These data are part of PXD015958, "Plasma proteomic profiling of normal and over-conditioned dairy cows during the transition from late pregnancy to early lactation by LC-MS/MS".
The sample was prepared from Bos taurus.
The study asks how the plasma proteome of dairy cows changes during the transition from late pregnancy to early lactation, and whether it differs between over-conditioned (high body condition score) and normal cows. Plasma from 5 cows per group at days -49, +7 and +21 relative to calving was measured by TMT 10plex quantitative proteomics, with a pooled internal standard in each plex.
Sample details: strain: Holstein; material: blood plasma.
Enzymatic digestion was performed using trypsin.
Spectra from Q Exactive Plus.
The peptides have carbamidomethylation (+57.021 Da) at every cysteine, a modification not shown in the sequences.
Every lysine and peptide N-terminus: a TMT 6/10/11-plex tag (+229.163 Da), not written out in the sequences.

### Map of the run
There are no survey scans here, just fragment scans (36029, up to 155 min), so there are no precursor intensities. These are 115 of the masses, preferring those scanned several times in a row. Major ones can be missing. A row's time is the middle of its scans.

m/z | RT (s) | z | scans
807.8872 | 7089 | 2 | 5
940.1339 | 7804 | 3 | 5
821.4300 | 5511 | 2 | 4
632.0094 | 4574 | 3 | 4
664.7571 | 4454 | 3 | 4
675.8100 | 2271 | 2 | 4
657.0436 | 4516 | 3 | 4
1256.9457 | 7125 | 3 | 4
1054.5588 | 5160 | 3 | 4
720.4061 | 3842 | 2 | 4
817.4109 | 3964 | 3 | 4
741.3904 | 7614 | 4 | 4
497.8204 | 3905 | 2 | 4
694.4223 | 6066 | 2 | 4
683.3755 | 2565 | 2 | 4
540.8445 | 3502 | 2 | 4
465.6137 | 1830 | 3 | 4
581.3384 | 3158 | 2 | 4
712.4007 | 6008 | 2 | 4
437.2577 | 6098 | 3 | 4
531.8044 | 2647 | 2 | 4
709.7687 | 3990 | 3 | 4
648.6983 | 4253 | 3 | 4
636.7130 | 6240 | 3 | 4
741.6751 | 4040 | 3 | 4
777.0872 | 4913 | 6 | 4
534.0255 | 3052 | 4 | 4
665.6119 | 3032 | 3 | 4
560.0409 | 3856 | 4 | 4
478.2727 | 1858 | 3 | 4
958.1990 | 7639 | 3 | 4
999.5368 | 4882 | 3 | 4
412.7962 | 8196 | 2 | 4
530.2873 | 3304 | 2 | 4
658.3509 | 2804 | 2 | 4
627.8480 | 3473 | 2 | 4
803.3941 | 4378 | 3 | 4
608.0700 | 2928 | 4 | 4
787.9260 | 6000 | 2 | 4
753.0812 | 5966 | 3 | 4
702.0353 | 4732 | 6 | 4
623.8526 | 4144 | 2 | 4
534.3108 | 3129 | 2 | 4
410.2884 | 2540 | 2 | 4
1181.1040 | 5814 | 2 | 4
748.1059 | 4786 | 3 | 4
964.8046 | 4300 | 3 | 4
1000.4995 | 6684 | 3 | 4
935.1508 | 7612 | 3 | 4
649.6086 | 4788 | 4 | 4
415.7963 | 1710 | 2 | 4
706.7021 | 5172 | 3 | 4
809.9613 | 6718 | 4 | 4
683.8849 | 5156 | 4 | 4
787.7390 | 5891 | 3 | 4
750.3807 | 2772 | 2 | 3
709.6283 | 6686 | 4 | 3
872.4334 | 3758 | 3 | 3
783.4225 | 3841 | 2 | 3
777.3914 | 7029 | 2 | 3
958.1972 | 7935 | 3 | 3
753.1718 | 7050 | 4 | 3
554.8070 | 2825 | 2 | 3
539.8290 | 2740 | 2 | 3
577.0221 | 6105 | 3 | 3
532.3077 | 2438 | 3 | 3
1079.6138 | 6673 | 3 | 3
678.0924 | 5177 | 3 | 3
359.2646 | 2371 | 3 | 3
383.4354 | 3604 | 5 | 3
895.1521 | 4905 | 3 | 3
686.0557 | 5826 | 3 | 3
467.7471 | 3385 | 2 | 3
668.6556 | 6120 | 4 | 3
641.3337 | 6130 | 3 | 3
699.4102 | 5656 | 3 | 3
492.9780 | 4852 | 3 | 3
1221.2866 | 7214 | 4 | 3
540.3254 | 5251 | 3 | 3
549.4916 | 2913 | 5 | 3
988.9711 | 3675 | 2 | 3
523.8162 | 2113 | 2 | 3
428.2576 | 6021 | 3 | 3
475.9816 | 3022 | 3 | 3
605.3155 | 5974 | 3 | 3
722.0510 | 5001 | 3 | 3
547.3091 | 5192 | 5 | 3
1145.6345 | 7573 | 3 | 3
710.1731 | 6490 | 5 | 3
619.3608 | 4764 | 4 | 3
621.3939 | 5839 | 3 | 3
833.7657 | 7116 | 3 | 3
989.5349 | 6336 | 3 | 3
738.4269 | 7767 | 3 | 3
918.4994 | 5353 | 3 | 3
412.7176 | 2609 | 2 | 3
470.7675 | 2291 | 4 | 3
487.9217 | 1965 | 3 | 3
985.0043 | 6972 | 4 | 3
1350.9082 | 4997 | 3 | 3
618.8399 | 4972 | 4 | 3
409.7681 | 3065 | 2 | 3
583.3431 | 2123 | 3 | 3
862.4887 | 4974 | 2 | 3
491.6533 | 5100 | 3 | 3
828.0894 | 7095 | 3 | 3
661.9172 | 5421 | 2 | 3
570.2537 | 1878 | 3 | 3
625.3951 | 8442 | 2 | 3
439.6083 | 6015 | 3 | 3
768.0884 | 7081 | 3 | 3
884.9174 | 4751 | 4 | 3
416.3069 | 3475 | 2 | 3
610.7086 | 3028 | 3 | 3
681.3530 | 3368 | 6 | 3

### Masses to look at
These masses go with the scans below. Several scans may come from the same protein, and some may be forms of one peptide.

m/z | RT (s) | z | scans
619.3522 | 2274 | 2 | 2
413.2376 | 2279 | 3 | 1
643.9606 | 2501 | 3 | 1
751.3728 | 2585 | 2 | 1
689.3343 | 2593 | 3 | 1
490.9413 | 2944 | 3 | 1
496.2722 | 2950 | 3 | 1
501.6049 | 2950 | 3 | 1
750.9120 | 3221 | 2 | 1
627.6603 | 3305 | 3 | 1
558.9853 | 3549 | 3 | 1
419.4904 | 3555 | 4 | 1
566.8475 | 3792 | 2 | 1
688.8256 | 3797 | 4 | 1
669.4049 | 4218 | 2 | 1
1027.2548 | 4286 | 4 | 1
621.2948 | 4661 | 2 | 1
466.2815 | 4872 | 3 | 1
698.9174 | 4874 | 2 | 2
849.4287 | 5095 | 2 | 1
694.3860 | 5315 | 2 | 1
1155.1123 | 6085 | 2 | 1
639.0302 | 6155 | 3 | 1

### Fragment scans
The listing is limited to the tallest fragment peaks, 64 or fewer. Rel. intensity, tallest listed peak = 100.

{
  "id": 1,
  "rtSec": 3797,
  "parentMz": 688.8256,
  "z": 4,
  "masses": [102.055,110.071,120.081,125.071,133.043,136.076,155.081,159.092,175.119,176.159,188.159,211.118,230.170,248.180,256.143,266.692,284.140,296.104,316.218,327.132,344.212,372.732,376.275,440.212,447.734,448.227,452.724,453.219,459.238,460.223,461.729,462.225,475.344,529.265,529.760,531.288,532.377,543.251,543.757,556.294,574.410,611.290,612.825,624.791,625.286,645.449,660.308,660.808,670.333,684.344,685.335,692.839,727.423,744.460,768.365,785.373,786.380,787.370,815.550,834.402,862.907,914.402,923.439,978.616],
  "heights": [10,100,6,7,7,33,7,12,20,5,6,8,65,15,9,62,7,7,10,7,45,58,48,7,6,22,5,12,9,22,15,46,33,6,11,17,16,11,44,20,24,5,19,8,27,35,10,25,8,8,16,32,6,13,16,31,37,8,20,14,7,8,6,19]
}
Assignment: NPDNDENGPWCYTTDPDKR (99%)
Source protein: Plasminogen (PLG, P06868)
Assignments: 102.055 -> immonium E, 133.043 -> immonium C(cam), 136.076 -> immonium Y, 159.092 -> immonium W, 175.119 -> y1, 230.170 -> whole tag, 266.692 -> y2(2+), 316.218 -> a1, 327.132 -> internal PDN, 344.212 -> b1, 372.732 -> y4(2+), 462.225 -> y9(3+), 531.288 -> y7(2+), 532.377 -> y2, 556.294 -> b3, 612.825 -> y8(2+), 670.333 -> b4, 692.839 -> y9(2+), 727.423 -> y4-NH3, 744.460 -> y4, 785.373 -> b5, 834.402 -> y11(2+), 862.907 -> y12(2+), 914.402 -> b6

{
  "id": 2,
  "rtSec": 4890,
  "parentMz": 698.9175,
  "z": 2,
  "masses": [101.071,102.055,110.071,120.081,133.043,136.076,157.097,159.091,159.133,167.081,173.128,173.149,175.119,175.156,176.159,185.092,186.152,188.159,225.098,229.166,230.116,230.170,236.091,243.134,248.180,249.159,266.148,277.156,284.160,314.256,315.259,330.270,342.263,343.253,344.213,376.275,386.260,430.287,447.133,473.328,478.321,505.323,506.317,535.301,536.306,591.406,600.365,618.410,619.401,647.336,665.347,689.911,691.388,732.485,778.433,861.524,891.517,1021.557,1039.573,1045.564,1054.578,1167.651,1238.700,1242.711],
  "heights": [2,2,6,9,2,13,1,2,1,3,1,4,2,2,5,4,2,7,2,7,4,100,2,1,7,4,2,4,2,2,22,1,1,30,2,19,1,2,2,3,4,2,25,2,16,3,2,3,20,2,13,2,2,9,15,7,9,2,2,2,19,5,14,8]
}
Assignment: IYLLECK (99%)
Source protein: Plasminogen (PLG, P06868)
Assignments: 102.055 -> immonium E, 133.043 -> immonium C(cam), 136.076 -> immonium Y, 230.170 -> whole tag, 243.134 -> internal LE, 249.159 -> internal YL-CO, 277.156 -> internal YL, 315.259 -> a1, 343.253 -> b1, 376.275 -> y1, 478.321 -> a2, 506.317 -> b2, 536.306 -> y2, 591.406 -> a3, 619.401 -> b3, 647.336 -> y3-H2O, 665.347 -> y3, 689.911 -> precursor-H2O(2+), 732.485 -> b4, 778.433 -> y4, 861.524 -> b5, 891.517 -> y5, 1021.557 -> b6, 1054.578 -> y6

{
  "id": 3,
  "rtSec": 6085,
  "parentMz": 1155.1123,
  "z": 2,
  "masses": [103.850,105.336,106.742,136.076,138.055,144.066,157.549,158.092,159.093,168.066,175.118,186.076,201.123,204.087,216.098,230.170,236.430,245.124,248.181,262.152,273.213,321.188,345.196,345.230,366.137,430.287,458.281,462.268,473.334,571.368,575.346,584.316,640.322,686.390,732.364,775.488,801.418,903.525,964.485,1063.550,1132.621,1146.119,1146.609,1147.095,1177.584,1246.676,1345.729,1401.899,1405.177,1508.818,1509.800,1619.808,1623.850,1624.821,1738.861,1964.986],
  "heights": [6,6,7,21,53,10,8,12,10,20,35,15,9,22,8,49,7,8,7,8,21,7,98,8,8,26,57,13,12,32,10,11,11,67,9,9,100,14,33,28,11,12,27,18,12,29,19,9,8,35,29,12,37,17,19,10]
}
Assignment: DLLDDYVNTQGASLLSLSR (99%)
Source protein: Plasminogen (PLG, P06868)
Assignments: 136.076 -> immonium Y, 158.092 -> y1-NH3, 175.118 -> y1, 201.123 -> internal SL, 216.098 -> internal NT, 230.170 -> whole tag, 245.124 -> y2-NH3, 262.152 -> y2, 345.196 -> b1, 430.287 -> a2, 458.281 -> b2, 462.268 -> y4, 571.368 -> b3, 575.346 -> y5, 686.390 -> b4, 801.418 -> b5, 903.525 -> y9, 964.485 -> b6, 1063.550 -> b7, 1132.621 -> y11, 1146.119 -> precursor-H2O(2+), 1146.609 -> precursor-NH3(2+), 1177.584 -> b8, 1246.676 -> y12, 1345.729 -> y13, 1508.818 -> y14, 1623.850 -> y15, 1738.861 -> y16

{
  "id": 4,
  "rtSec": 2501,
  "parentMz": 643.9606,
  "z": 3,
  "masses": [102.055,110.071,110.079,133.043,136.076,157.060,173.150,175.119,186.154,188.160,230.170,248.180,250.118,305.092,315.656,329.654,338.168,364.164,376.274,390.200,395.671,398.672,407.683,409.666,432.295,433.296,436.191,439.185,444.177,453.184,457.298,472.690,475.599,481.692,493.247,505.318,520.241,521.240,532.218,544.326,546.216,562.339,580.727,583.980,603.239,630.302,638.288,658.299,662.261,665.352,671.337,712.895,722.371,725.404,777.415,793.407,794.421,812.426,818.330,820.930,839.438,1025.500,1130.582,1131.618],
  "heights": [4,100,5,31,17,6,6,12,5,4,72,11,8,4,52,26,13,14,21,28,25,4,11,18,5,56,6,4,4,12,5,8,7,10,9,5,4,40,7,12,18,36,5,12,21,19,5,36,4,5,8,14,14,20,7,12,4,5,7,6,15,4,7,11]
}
Assignment: CMHCSGENYEGK (99%)
Source protein: Plasminogen (PLG, P06868)
Assignments: 102.055 -> immonium E, 110.071 -> immonium H, 133.043 -> immonium C(cam), 136.076 -> immonium Y, 230.170 -> whole tag, 305.092 -> internal CSG, 329.654 -> b3(2+), 376.274 -> y1, 390.200 -> b1, 409.666 -> b4(2+), 433.296 -> y2, 444.177 -> b5-H2O(2+), 453.184 -> b5(2+), 472.690 -> b6-H2O(2+), 481.692 -> b6(2+), 493.247 -> a2, 521.240 -> b2, 544.326 -> y3-H2O, 546.216 -> b7(2+), 562.339 -> y3, 603.239 -> b8(2+), 630.302 -> a3, 638.288 -> precursor-NH3(3+), 658.299 -> b3, 725.404 -> y4, 818.330 -> b4, 839.438 -> y5, 1025.500 -> y7

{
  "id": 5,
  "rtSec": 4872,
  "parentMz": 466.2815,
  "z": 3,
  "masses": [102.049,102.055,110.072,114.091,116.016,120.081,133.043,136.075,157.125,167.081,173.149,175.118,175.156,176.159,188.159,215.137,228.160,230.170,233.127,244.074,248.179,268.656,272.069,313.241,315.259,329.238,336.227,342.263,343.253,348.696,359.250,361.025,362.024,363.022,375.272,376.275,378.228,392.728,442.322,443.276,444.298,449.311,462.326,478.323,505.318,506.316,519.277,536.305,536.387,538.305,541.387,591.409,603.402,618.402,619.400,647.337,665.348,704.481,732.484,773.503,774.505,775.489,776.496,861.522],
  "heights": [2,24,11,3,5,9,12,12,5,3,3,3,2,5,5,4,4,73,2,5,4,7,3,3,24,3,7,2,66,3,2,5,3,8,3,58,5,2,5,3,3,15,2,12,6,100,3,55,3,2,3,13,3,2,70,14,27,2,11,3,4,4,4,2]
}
Same neutral mass as scan 2, in a different charge state and at about the same time. The peaks in common include that scan's b1, b2, b3, b4, b5, y1, y2 and y3.
Assignment: IYLLECK (99%)
Source protein: Plasminogen (PLG, P06868)
Assignments: 102.055 -> immonium E, 133.043 -> immonium C(cam), 136.075 -> immonium Y, 230.170 -> whole tag, 268.656 -> y2(2+), 315.259 -> a1, 343.253 -> b1, 359.250 -> y1-NH3, 376.275 -> y1, 478.323 -> a2, 506.316 -> b2, 519.277 -> y2-NH3, 536.305 -> y2, 591.409 -> a3, 619.400 -> b3, 647.337 -> y3-H2O, 665.348 -> y3, 732.484 -> b4, 861.522 -> b5

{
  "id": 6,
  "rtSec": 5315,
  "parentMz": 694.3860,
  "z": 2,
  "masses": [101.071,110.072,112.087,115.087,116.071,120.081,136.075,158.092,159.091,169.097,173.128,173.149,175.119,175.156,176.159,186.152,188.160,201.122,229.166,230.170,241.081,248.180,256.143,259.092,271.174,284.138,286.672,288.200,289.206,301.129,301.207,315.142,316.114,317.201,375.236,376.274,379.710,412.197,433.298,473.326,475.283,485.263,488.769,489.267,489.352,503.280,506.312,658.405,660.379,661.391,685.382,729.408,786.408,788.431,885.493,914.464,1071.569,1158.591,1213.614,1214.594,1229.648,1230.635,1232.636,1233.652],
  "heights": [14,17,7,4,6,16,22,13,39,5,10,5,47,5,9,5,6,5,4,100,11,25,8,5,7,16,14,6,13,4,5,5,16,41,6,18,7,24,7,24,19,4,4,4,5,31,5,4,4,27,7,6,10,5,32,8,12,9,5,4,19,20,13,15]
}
Assignment: SWPWQVSLR (99%)
Source protein: Plasminogen (PLG, P06868)
Assignments: 101.071 -> immonium Q, 112.087 -> immonium R-NH3, 158.092 -> y1-NH3, 159.091 -> immonium W, 175.119 -> y1, 230.170 -> whole tag, 271.174 -> y2-NH3, 288.200 -> y2, 289.206 -> a1, 317.201 -> b1, 375.236 -> y3, 412.197 -> internal PWQ, 475.283 -> a2, 485.263 -> b2-H2O, 503.280 -> b2, 685.382 -> precursor-H2O(2+), 786.408 -> b4, 788.431 -> y6, 885.493 -> y7, 914.464 -> b5, 1071.569 -> y8

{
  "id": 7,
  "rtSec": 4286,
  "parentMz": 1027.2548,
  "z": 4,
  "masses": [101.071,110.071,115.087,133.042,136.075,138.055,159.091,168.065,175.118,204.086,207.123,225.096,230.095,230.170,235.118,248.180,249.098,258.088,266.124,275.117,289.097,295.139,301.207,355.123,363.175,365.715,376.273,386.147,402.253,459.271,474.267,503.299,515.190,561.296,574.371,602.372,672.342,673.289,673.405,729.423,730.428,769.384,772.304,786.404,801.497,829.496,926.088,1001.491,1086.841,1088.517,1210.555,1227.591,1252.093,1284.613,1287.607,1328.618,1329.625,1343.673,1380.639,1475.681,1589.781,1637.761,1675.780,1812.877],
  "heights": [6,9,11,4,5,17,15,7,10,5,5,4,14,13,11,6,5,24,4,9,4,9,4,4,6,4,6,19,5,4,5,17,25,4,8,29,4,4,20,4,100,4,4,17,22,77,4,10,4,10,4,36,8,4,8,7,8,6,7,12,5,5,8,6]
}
Assignment: ATTVAGVPCQEWAAQEPHQHSIFTPETNPQSGLER selected as M+3 (99%)
Source protein: Plasminogen (PLG, P06868)
Assignments: 101.071 -> immonium Q, 110.071 -> immonium H, 133.042 -> immonium C(cam), 159.091 -> immonium W, 175.118 -> y1, 207.123 -> internal PH-CO, 225.096 -> internal HS, 230.095 -> internal PC-CO, 230.170 -> whole tag, 235.118 -> internal PH, 258.088 -> internal PC, 266.124 -> internal HQ, 289.097 -> internal CQ, 301.207 -> b1, 363.175 -> internal PHQ, 386.147 -> internal PCQ, 402.253 -> b2, 474.267 -> y4, 503.299 -> b3, 515.190 -> internal PCQE, 561.296 -> y5, 574.371 -> a4, 602.372 -> b4, 673.405 -> b5, 730.428 -> b6, 769.384 -> y7-NH3, 772.304 -> internal PCQEWA, 786.404 -> y7, 801.497 -> a7, 829.496 -> b7, 1001.491 -> y9, 1210.555 -> y11-NH3, 1227.591 -> y11, 1252.093 -> y22(2+), 1287.607 -> y23(2+), 1328.618 -> y12, 1329.625 -> y12+i, 1343.673 -> b11, 1380.639 -> y24(2+), 1475.681 -> y13, 1637.761 -> y28(2+), 1812.877 -> y16

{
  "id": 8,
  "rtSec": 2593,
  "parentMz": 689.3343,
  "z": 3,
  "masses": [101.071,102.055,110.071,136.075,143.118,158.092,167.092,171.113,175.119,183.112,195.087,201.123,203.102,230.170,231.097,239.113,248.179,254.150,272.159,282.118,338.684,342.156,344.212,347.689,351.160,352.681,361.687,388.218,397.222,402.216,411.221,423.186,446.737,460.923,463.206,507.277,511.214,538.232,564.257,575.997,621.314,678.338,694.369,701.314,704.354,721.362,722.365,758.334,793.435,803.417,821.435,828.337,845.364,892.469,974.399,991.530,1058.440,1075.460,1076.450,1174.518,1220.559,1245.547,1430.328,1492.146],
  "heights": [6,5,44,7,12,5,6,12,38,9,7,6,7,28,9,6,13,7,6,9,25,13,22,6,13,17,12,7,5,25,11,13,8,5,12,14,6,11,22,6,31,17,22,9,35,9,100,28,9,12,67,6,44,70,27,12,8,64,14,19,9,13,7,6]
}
Assignment: NYGGTVAVTESGHTCQR (99%)
Source protein: Plasminogen (PLG, P06868)
Assignments: 101.071 -> immonium Q, 102.055 -> immonium E, 110.071 -> immonium H, 136.075 -> immonium Y, 143.118 -> internal VA-CO, 158.092 -> y1-NH3, 167.092 -> internal GH-CO, 171.113 -> internal VA, 175.119 -> y1, 183.112 -> internal TV-H2O, 195.087 -> internal GH, 201.123 -> internal TV, 203.102 -> internal TE-CO, 230.170 -> whole tag, 231.097 -> internal TE, 239.113 -> internal HT, 254.150 -> internal TVA-H2O, 272.159 -> internal TVA, 282.118 -> internal SGH, 342.156 -> y5-H2O(2+), 344.212 -> b1, 351.160 -> y5(2+), 423.186 -> y7(2+), 463.206 -> y3, 507.277 -> b2, 538.232 -> y9(2+), 564.257 -> y4, 621.314 -> b4, 694.369 -> a5, 701.314 -> y5, 704.354 -> b5-H2O, 722.365 -> b5, 758.334 -> y6, 793.435 -> a6, 803.417 -> b6-H2O, 821.435 -> b6, 828.337 -> y7-NH3, 845.364 -> y7, 892.469 -> b7, 974.399 -> y8, 991.530 -> b8, 1058.440 -> y9-NH3, 1075.460 -> y9, 1174.518 -> y10, 1245.547 -> y11

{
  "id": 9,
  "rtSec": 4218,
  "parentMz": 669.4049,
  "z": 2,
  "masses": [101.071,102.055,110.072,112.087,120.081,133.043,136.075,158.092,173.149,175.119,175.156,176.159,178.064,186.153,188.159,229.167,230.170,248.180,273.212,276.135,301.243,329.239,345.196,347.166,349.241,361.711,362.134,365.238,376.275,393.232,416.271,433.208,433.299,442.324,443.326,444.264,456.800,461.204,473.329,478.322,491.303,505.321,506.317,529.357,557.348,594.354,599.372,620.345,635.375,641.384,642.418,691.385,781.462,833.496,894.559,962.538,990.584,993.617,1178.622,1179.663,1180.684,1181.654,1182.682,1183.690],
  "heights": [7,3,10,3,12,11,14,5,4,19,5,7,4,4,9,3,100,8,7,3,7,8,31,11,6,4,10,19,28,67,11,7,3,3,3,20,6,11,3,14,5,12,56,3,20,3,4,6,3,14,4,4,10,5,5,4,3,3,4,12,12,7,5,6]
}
Assignment: DVILYEK (95%)
Source protein: Plasminogen (PLG, P06868)
Assignments: 102.055 -> immonium E, 136.075 -> immonium Y, 230.170 -> whole tag, 345.196 -> b1, 376.275 -> y1, 416.271 -> a2, 444.264 -> b2, 505.321 -> y2, 529.357 -> a3, 557.348 -> b3, 781.462 -> y4, 833.496 -> b5, 962.538 -> b6, 993.617 -> y6

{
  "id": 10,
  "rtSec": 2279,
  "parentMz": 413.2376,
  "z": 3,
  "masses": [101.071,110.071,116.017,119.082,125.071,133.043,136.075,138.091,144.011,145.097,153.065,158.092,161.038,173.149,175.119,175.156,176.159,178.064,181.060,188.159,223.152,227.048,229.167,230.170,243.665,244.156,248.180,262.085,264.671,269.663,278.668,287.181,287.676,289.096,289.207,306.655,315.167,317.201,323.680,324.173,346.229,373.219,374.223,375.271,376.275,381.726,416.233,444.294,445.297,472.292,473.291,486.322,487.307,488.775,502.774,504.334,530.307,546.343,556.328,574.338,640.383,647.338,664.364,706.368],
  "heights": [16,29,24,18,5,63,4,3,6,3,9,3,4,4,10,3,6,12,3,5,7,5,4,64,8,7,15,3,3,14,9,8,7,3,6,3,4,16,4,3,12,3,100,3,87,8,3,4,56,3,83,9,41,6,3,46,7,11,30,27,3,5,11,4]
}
Assignment: SGVTCQK (99%)
Source protein: Plasminogen (PLG, P06868)
Assignments: 101.071 -> immonium Q, 133.043 -> immonium C(cam), 230.170 -> whole tag, 244.156 -> y2-NH3(2+), 262.085 -> internal TC, 289.096 -> internal CQ, 289.207 -> a1, 317.201 -> b1, 324.173 -> y3-NH3(2+), 346.229 -> a2, 374.223 -> b2, 376.275 -> y1, 445.297 -> a3, 473.291 -> b3, 486.322 -> y2-H2O, 487.307 -> y2-NH3, 504.334 -> y2, 546.343 -> a4, 556.328 -> b4-H2O, 574.338 -> b4, 647.338 -> y3-NH3, 664.364 -> y3

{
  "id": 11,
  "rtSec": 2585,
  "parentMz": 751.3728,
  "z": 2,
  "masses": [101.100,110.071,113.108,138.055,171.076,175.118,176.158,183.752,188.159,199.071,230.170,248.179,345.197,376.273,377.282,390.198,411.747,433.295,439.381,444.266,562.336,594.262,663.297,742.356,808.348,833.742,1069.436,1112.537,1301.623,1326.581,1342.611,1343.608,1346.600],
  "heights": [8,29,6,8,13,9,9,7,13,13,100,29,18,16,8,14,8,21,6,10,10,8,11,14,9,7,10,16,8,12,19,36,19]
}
Compared with scan 4, this peptide measures about 428.13 Da lighter. Recurring here: scan 4's b1, y1, y2 and y3.
Assignment: CSGENYEGK (99%)
Source protein: Plasminogen (PLG, P06868)
Assignments: 230.170 -> whole tag, 376.273 -> y1, 390.198 -> b1, 433.295 -> y2, 562.336 -> y3, 663.297 -> b4, 742.356 -> precursor-H2O(2+), 1069.436 -> b7, 1112.537 -> y8

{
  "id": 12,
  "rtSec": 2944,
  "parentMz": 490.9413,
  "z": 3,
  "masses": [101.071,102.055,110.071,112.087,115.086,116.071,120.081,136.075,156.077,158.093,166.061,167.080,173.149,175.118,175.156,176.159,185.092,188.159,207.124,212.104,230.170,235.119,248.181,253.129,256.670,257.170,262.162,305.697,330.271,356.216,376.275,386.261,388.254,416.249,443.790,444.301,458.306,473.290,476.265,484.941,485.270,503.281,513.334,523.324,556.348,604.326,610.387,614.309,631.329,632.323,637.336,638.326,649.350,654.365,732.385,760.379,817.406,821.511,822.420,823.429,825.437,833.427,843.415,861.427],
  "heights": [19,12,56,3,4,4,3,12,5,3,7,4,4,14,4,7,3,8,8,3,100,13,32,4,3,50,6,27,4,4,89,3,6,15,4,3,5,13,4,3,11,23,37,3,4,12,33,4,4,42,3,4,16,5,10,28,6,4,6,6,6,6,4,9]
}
Assignment: WSEQTPHK (99%)
Source protein: Plasminogen (PLG, P06868)
Assignments: 101.071 -> immonium Q, 102.055 -> immonium E, 110.071 -> immonium H, 207.124 -> internal PH-CO, 230.170 -> whole tag, 235.119 -> internal PH, 257.170 -> y2(2+), 305.697 -> y3(2+), 356.216 -> y4(2+), 376.275 -> y1, 388.254 -> a1, 416.249 -> b1, 484.941 -> precursor-H2O(3+), 485.270 -> precursor-NH3(3+), 503.281 -> b2, 513.334 -> y2, 604.326 -> a3, 610.387 -> y3, 614.309 -> b3-H2O, 632.323 -> b3, 732.385 -> a4, 760.379 -> b4, 843.415 -> b5-H2O, 861.427 -> b5

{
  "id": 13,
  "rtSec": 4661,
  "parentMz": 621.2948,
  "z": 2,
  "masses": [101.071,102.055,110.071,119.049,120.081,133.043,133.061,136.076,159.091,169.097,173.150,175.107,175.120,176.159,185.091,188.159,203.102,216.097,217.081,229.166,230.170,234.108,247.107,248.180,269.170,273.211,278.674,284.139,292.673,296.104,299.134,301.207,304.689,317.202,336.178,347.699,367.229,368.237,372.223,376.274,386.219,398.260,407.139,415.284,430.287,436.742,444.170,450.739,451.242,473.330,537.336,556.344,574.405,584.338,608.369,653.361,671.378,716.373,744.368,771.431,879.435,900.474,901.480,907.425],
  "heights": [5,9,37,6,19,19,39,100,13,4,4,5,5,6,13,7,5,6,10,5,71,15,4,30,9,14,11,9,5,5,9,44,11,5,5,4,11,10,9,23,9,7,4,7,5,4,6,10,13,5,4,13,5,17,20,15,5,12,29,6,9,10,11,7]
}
Assignment: APWCYTTN (99%)
Source protein: Plasminogen (PLG, P06868)
Assignments: 133.043 -> immonium C(cam), 133.061 -> y1, 136.076 -> immonium Y, 159.091 -> immonium W, 216.097 -> y2-H2O, 217.081 -> y2-NH3, 230.170 -> whole tag, 234.108 -> y2, 273.211 -> a1, 301.207 -> b1, 398.260 -> b2, 444.170 -> internal PWC, 556.344 -> a3, 584.338 -> b3, 716.373 -> a4, 744.368 -> b4, 879.435 -> a5, 907.425 -> b5

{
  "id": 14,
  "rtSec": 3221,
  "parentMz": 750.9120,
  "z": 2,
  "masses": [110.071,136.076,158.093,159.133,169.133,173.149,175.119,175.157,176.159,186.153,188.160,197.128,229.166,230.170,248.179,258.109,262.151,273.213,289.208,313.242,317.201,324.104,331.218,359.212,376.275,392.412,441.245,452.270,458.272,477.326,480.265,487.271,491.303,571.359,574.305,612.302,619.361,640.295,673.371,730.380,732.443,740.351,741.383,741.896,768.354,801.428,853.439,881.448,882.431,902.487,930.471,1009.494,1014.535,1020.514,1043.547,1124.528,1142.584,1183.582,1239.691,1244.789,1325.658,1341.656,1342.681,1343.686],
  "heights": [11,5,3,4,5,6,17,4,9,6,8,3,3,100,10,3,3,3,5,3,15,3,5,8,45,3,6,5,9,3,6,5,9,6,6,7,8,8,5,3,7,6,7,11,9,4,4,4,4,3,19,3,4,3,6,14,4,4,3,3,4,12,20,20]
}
Assignment: EQSVQEIPVSR (99%)
Source protein: Plasminogen (PLG, P06868)
Assignments: 158.093 -> y1-NH3, 175.119 -> y1, 230.170 -> whole tag, 262.151 -> y2, 331.218 -> a1, 359.212 -> b1, 441.245 -> y4-NH3, 458.272 -> y4, 487.271 -> b2, 571.359 -> y5, 574.305 -> b3, 673.371 -> b4, 801.428 -> b5, 930.471 -> b6, 1043.547 -> b7

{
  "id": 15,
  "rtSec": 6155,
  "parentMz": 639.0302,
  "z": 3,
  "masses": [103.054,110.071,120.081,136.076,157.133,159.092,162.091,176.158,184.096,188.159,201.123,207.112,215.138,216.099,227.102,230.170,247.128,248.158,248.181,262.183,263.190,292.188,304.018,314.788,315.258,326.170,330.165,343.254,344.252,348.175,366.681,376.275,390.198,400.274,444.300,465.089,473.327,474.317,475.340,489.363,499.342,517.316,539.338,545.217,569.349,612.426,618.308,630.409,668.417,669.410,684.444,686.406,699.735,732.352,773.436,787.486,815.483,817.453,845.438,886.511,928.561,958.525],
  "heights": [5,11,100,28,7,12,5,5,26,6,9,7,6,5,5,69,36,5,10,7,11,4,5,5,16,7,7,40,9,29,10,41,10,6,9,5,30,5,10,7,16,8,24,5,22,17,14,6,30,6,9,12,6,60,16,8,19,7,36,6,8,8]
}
Assignment: CLDNILALSFYK (99%)
Source protein: Plasminogen (PLG, P06868)
Assignments: 120.081 -> immonium F, 136.076 -> immonium Y, 230.170 -> whole tag, 376.275 -> y1, 390.198 -> b1, 539.338 -> y2, 618.308 -> b3, 686.406 -> y3, 732.352 -> b4, 773.436 -> y4, 845.438 -> b5, 886.511 -> y5, 958.525 -> b6

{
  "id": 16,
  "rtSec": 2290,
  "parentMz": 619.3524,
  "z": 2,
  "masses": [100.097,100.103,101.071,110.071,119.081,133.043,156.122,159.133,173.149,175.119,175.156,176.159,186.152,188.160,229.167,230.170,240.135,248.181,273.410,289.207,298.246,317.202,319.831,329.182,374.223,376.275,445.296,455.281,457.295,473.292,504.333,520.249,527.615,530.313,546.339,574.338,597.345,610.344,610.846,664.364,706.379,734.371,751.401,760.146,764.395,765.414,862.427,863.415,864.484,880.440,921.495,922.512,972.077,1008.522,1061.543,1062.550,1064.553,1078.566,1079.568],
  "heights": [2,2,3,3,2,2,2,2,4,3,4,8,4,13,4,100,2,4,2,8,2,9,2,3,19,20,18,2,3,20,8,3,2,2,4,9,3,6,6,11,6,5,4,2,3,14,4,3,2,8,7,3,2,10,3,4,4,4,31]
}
Same neutral mass as scan 10, at another charge and at about the same time. The peaks in common include scan 10's b1, b2, b3, b4, y1, y2 and y3.
Assignment: SGVTCQK (99%)
Source protein: Plasminogen (PLG, P06868)
Assignments: 101.071 -> immonium Q, 133.043 -> immonium C(cam), 230.170 -> whole tag, 289.207 -> a1, 317.202 -> b1, 374.223 -> b2, 376.275 -> y1, 445.296 -> a3, 455.281 -> b3-H2O, 473.292 -> b3, 504.333 -> y2, 574.338 -> b4, 610.344 -> precursor-H2O(2+), 610.846 -> precursor-H2O(2+)+i, 664.364 -> y3, 706.379 -> a5, 734.371 -> b5, 765.414 -> y4, 862.427 -> b6, 864.484 -> y5, 921.495 -> y6

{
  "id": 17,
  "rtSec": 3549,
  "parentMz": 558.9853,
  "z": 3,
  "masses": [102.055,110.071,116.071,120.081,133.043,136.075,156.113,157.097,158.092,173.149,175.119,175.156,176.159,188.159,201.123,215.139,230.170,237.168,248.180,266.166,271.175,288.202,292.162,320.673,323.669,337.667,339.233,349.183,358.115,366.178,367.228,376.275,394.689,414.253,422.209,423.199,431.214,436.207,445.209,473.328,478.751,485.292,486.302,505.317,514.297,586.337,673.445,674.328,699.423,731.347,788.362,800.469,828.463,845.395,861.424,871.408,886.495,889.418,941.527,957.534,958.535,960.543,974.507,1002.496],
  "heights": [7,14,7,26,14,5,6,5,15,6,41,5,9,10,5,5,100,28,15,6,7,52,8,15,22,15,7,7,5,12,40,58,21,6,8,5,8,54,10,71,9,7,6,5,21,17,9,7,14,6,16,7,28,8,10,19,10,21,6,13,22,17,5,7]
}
Assignment: HFCGGTLISPK (99%)
Source protein: Plasminogen (PLG, P06868)
Assignments: 110.071 -> immonium H, 120.081 -> immonium F, 133.043 -> immonium C(cam), 201.123 -> internal IS, 215.139 -> internal TL, 230.170 -> whole tag, 237.168 -> y2(2+), 337.667 -> b3(2+), 339.233 -> a1, 366.178 -> b4(2+), 367.228 -> b1, 376.275 -> y1, 394.689 -> b5(2+), 436.207 -> b6-H2O(2+), 445.209 -> b6(2+), 473.328 -> y2, 486.302 -> a2, 514.297 -> b2, 673.445 -> y4, 674.328 -> b3, 731.347 -> b4, 788.362 -> b5, 861.424 -> a6, 871.408 -> b6-H2O, 889.418 -> b6, 974.507 -> a7, 1002.496 -> b7

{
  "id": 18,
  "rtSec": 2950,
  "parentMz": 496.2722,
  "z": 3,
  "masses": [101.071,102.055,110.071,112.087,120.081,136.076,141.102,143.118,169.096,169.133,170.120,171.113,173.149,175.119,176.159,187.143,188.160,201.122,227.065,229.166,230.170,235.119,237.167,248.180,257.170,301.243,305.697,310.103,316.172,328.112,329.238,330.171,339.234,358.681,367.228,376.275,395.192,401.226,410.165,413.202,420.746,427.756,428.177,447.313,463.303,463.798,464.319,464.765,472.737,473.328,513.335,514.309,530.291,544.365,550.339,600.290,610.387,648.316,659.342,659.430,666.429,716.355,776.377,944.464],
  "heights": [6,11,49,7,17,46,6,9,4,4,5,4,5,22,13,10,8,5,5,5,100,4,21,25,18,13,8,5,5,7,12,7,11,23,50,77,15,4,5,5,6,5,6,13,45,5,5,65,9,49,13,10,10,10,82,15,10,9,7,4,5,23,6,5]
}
Assignment: W[Oxidation]SEQTPHK (45%)
Source protein: Plasminogen (PLG, P06868), if the peptide is right
Assignments: 101.071 -> immonium Q, 102.055 -> immonium E, 110.071 -> immonium H, 230.170 -> whole tag, 257.170 -> y2(2+), 305.697 -> y3(2+), 376.275 -> y1, 513.335 -> y2, 610.387 -> y3, 648.316 -> b3, 776.377 -> b4

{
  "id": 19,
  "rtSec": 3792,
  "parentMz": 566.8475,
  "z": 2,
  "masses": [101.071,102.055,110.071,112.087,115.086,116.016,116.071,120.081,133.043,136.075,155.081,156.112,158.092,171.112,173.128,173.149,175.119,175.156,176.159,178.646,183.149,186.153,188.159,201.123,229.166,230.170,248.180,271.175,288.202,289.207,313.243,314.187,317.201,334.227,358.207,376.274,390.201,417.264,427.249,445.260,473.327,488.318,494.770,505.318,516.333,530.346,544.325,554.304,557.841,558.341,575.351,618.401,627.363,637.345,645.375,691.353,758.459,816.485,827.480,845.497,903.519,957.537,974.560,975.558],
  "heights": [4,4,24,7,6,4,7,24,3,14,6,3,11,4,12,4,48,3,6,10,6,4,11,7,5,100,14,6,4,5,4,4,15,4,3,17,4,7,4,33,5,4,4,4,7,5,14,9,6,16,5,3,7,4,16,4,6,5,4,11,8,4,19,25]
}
Assignment: GASLLSSLR (55%); alternatively GASLLSLSR (15%); alternatively GASLSLLSR (5%)
The order of two neighbouring residues is in doubt.
Assignments for the first candidate: 112.087 -> immonium R-NH3, 158.092 -> y1-NH3, 175.119 -> y1, 230.170 -> whole tag, 271.175 -> y2-NH3, 288.202 -> y2, 358.207 -> y3-NH3, 417.264 -> a3, 427.249 -> b3-H2O, 445.260 -> b3, 530.346 -> a4, 557.841 -> precursor-H2O(2+), 558.341 -> b4, 575.351 -> y5, 758.459 -> b6, 827.480 -> b7-H2O, 845.497 -> b7

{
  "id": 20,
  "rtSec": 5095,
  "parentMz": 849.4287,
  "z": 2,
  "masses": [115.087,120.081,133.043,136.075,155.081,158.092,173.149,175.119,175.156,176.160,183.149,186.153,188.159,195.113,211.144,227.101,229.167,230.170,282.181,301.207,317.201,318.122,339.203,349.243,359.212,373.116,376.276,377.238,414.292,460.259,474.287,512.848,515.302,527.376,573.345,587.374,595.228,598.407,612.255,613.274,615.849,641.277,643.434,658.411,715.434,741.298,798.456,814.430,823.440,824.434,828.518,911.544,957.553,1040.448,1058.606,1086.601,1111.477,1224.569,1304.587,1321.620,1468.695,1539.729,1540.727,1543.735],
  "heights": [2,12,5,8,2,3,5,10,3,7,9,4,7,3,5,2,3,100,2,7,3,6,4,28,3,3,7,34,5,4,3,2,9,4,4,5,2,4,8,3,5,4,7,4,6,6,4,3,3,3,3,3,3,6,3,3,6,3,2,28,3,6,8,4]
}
Assignment: FPLAGLEENYCR (99%)
Source protein: Plasminogen (PLG, P06868)
Assignments: 120.081 -> immonium F, 133.043 -> immonium C(cam), 136.075 -> immonium Y, 158.092 -> y1-NH3, 175.119 -> y1, 183.149 -> internal PL-CO, 211.144 -> internal PL, 230.170 -> whole tag, 282.181 -> internal PLA, 318.122 -> y2-NH3, 339.203 -> internal PLAG, 349.243 -> a1, 377.238 -> b1, 474.287 -> b2, 587.374 -> b3, 595.228 -> y4-NH3, 612.255 -> y4, 658.411 -> b4, 715.434 -> b5, 741.298 -> y5, 828.518 -> b6, 957.553 -> b7, 1040.448 -> y8, 1058.606 -> a8, 1086.601 -> b8, 1111.477 -> y9, 1224.569 -> y10, 1304.587 -> y11-NH3, 1321.620 -> y11

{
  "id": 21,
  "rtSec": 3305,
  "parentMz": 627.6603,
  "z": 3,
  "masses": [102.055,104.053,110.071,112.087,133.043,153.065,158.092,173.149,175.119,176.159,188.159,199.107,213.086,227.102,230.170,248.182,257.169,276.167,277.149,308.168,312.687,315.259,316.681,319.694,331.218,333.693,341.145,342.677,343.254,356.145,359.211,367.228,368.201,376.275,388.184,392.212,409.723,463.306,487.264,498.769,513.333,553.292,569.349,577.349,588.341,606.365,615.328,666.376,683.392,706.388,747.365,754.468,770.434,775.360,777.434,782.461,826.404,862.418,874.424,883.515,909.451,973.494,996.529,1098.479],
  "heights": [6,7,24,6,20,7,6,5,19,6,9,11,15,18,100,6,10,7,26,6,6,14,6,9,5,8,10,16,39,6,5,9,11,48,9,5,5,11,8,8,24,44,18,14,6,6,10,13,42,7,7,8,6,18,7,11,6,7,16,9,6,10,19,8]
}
Assignment: EQQCVVMAENSK (99%)
Source protein: Plasminogen (PLG, P06868)
Assignments: 102.055 -> immonium E, 104.053 -> immonium M, 133.043 -> immonium C(cam), 230.170 -> whole tag, 331.218 -> a1, 359.211 -> b1, 376.275 -> y1, 463.306 -> y2, 487.264 -> b2, 577.349 -> y3, 615.328 -> b3, 706.388 -> y4, 747.365 -> a4, 775.360 -> b4, 777.434 -> y5, 874.424 -> b5, 973.494 -> b6
Likely co-fragmented peptide: LPENVTPEEQHK, 3+, precursor 627.02. Ions: 513.333 -> y2, 569.349 -> b3, 683.392 -> b4, 770.434 -> y4, 782.461 -> b5, 996.529 -> y6

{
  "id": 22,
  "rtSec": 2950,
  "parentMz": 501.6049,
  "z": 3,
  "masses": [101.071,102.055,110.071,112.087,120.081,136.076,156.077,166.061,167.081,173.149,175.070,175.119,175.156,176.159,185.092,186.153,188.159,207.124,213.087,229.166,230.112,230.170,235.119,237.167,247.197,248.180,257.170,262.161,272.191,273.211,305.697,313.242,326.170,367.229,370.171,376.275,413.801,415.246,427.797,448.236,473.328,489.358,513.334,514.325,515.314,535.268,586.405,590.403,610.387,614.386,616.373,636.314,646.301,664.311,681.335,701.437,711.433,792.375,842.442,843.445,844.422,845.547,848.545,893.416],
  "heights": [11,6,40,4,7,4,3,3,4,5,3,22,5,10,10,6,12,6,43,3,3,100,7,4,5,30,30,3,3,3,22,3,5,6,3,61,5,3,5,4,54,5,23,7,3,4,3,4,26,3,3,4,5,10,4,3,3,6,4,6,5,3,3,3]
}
Against scan 12, the neutral mass is about 31.99 Da heavier. The peaks in common include scan 12's y1, y2, y2(2+), y3 and y3(2+). Shifted by that mass: that scan's b1 to 448.236, b2 to 535.268, b3 to 664.311, b4 to 792.375, b5 to 893.416.
Assignment: W[Dioxidation]SEQTPHK (90%)
Source protein: Plasminogen (PLG, P06868)
Assignments: 101.071 -> immonium Q, 102.055 -> immonium E, 110.071 -> immonium H, 230.170 -> whole tag, 257.170 -> y2(2+), 305.697 -> y3(2+), 376.275 -> y1, 448.236 -> b1, 513.334 -> y2, 535.268 -> b2, 610.387 -> y3, 636.314 -> a3, 646.301 -> b3-H2O, 664.311 -> b3, 711.433 -> y4, 792.375 -> b4, 893.416 -> b5

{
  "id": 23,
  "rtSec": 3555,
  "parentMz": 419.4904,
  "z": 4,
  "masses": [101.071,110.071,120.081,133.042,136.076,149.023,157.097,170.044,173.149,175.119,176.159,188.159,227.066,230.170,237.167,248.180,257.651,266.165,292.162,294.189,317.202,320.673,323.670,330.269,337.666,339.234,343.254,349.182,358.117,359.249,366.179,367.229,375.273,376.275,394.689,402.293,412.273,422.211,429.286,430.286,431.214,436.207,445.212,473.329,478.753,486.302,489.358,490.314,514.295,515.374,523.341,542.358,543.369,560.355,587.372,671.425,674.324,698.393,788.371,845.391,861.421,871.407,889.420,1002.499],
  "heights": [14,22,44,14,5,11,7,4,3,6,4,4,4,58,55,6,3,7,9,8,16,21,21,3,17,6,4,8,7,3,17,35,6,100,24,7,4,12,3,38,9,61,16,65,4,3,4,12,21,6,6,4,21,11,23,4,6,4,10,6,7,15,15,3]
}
The same neutral mass as scan 17, at another charge and at about the same time. The peaks in common include that scan's b5, b5(2+), b6, b6(2+), b7, y1, y2 and y2(2+).
Assignment: HFCGGTLISPK (99%)
Source protein: Plasminogen (PLG, P06868)
Assignments: 110.071 -> immonium H, 120.081 -> immonium F, 133.042 -> immonium C(cam), 230.170 -> whole tag, 237.167 -> y2(2+), 257.651 -> b2(2+), 337.666 -> b3(2+), 339.234 -> a1, 359.249 -> y1-NH3, 366.179 -> b4(2+), 367.229 -> b1, 376.275 -> y1, 394.689 -> b5(2+), 436.207 -> b6-H2O(2+), 445.212 -> b6(2+), 473.329 -> y2, 486.302 -> a2, 514.295 -> b2, 560.355 -> y3, 674.324 -> b3, 788.371 -> b5, 861.421 -> a6, 871.407 -> b6-H2O, 889.420 -> b6, 1002.499 -> b7

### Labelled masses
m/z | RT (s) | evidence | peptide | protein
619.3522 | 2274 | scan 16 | SGVTCQK | PLG
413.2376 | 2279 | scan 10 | SGVTCQK | PLG
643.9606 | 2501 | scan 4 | CMHCSGENYEGK | PLG
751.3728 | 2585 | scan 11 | CSGENYEGK | PLG
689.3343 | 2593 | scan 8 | NYGGTVAVTESGHTCQR | PLG
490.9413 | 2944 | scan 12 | WSEQTPHK | PLG
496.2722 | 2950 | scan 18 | W[Oxidation]SEQTPHK (only a guess) | PLG, if the peptide is right
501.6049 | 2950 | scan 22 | W[Dioxidation]SEQTPHK | PLG
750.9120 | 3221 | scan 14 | EQSVQEIPVSR | PLG
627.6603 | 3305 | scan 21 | EQQCVVMAENSK | PLG
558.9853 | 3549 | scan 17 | HFCGGTLISPK | PLG
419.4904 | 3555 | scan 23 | HFCGGTLISPK | PLG
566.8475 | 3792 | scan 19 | GASLLSSLR (uncertain) | -
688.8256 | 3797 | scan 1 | NPDNDENGPWCYTTDPDKR | PLG
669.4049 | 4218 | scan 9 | DVILYEK | PLG
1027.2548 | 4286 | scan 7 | ATTVAGVPCQEWAAQEPHQHSIFTPETNPQSGLER selected as M+3 | PLG
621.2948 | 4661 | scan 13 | APWCYTTN | PLG
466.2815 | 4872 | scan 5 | IYLLECK | PLG
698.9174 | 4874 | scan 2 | IYLLECK | PLG
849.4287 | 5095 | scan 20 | FPLAGLEENYCR | PLG
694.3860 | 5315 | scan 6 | SWPWQVSLR | PLG
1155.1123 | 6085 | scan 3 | DLLDDYVNTQGASLLSLSR | PLG
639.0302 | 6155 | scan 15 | CLDNILALSFYK | PLG

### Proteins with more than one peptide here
- Scans 1, 2, 3, 4, 5, 6, 7, 8, 9, 10, 11, 12, 13, 14, 15, 16, 17, 20, 21, 22 and 23: 17 peptides of Plasminogen (PLG, P06868). These scans cover residues 27-45, 77-88, 97-103, 105-111, 127-133, 149-179, 192-203, 289-313, 339-346, 498-532, 594-602, 607-617, 625-636 and 648-658 of its 812 residues. Scan 18 may belong here too.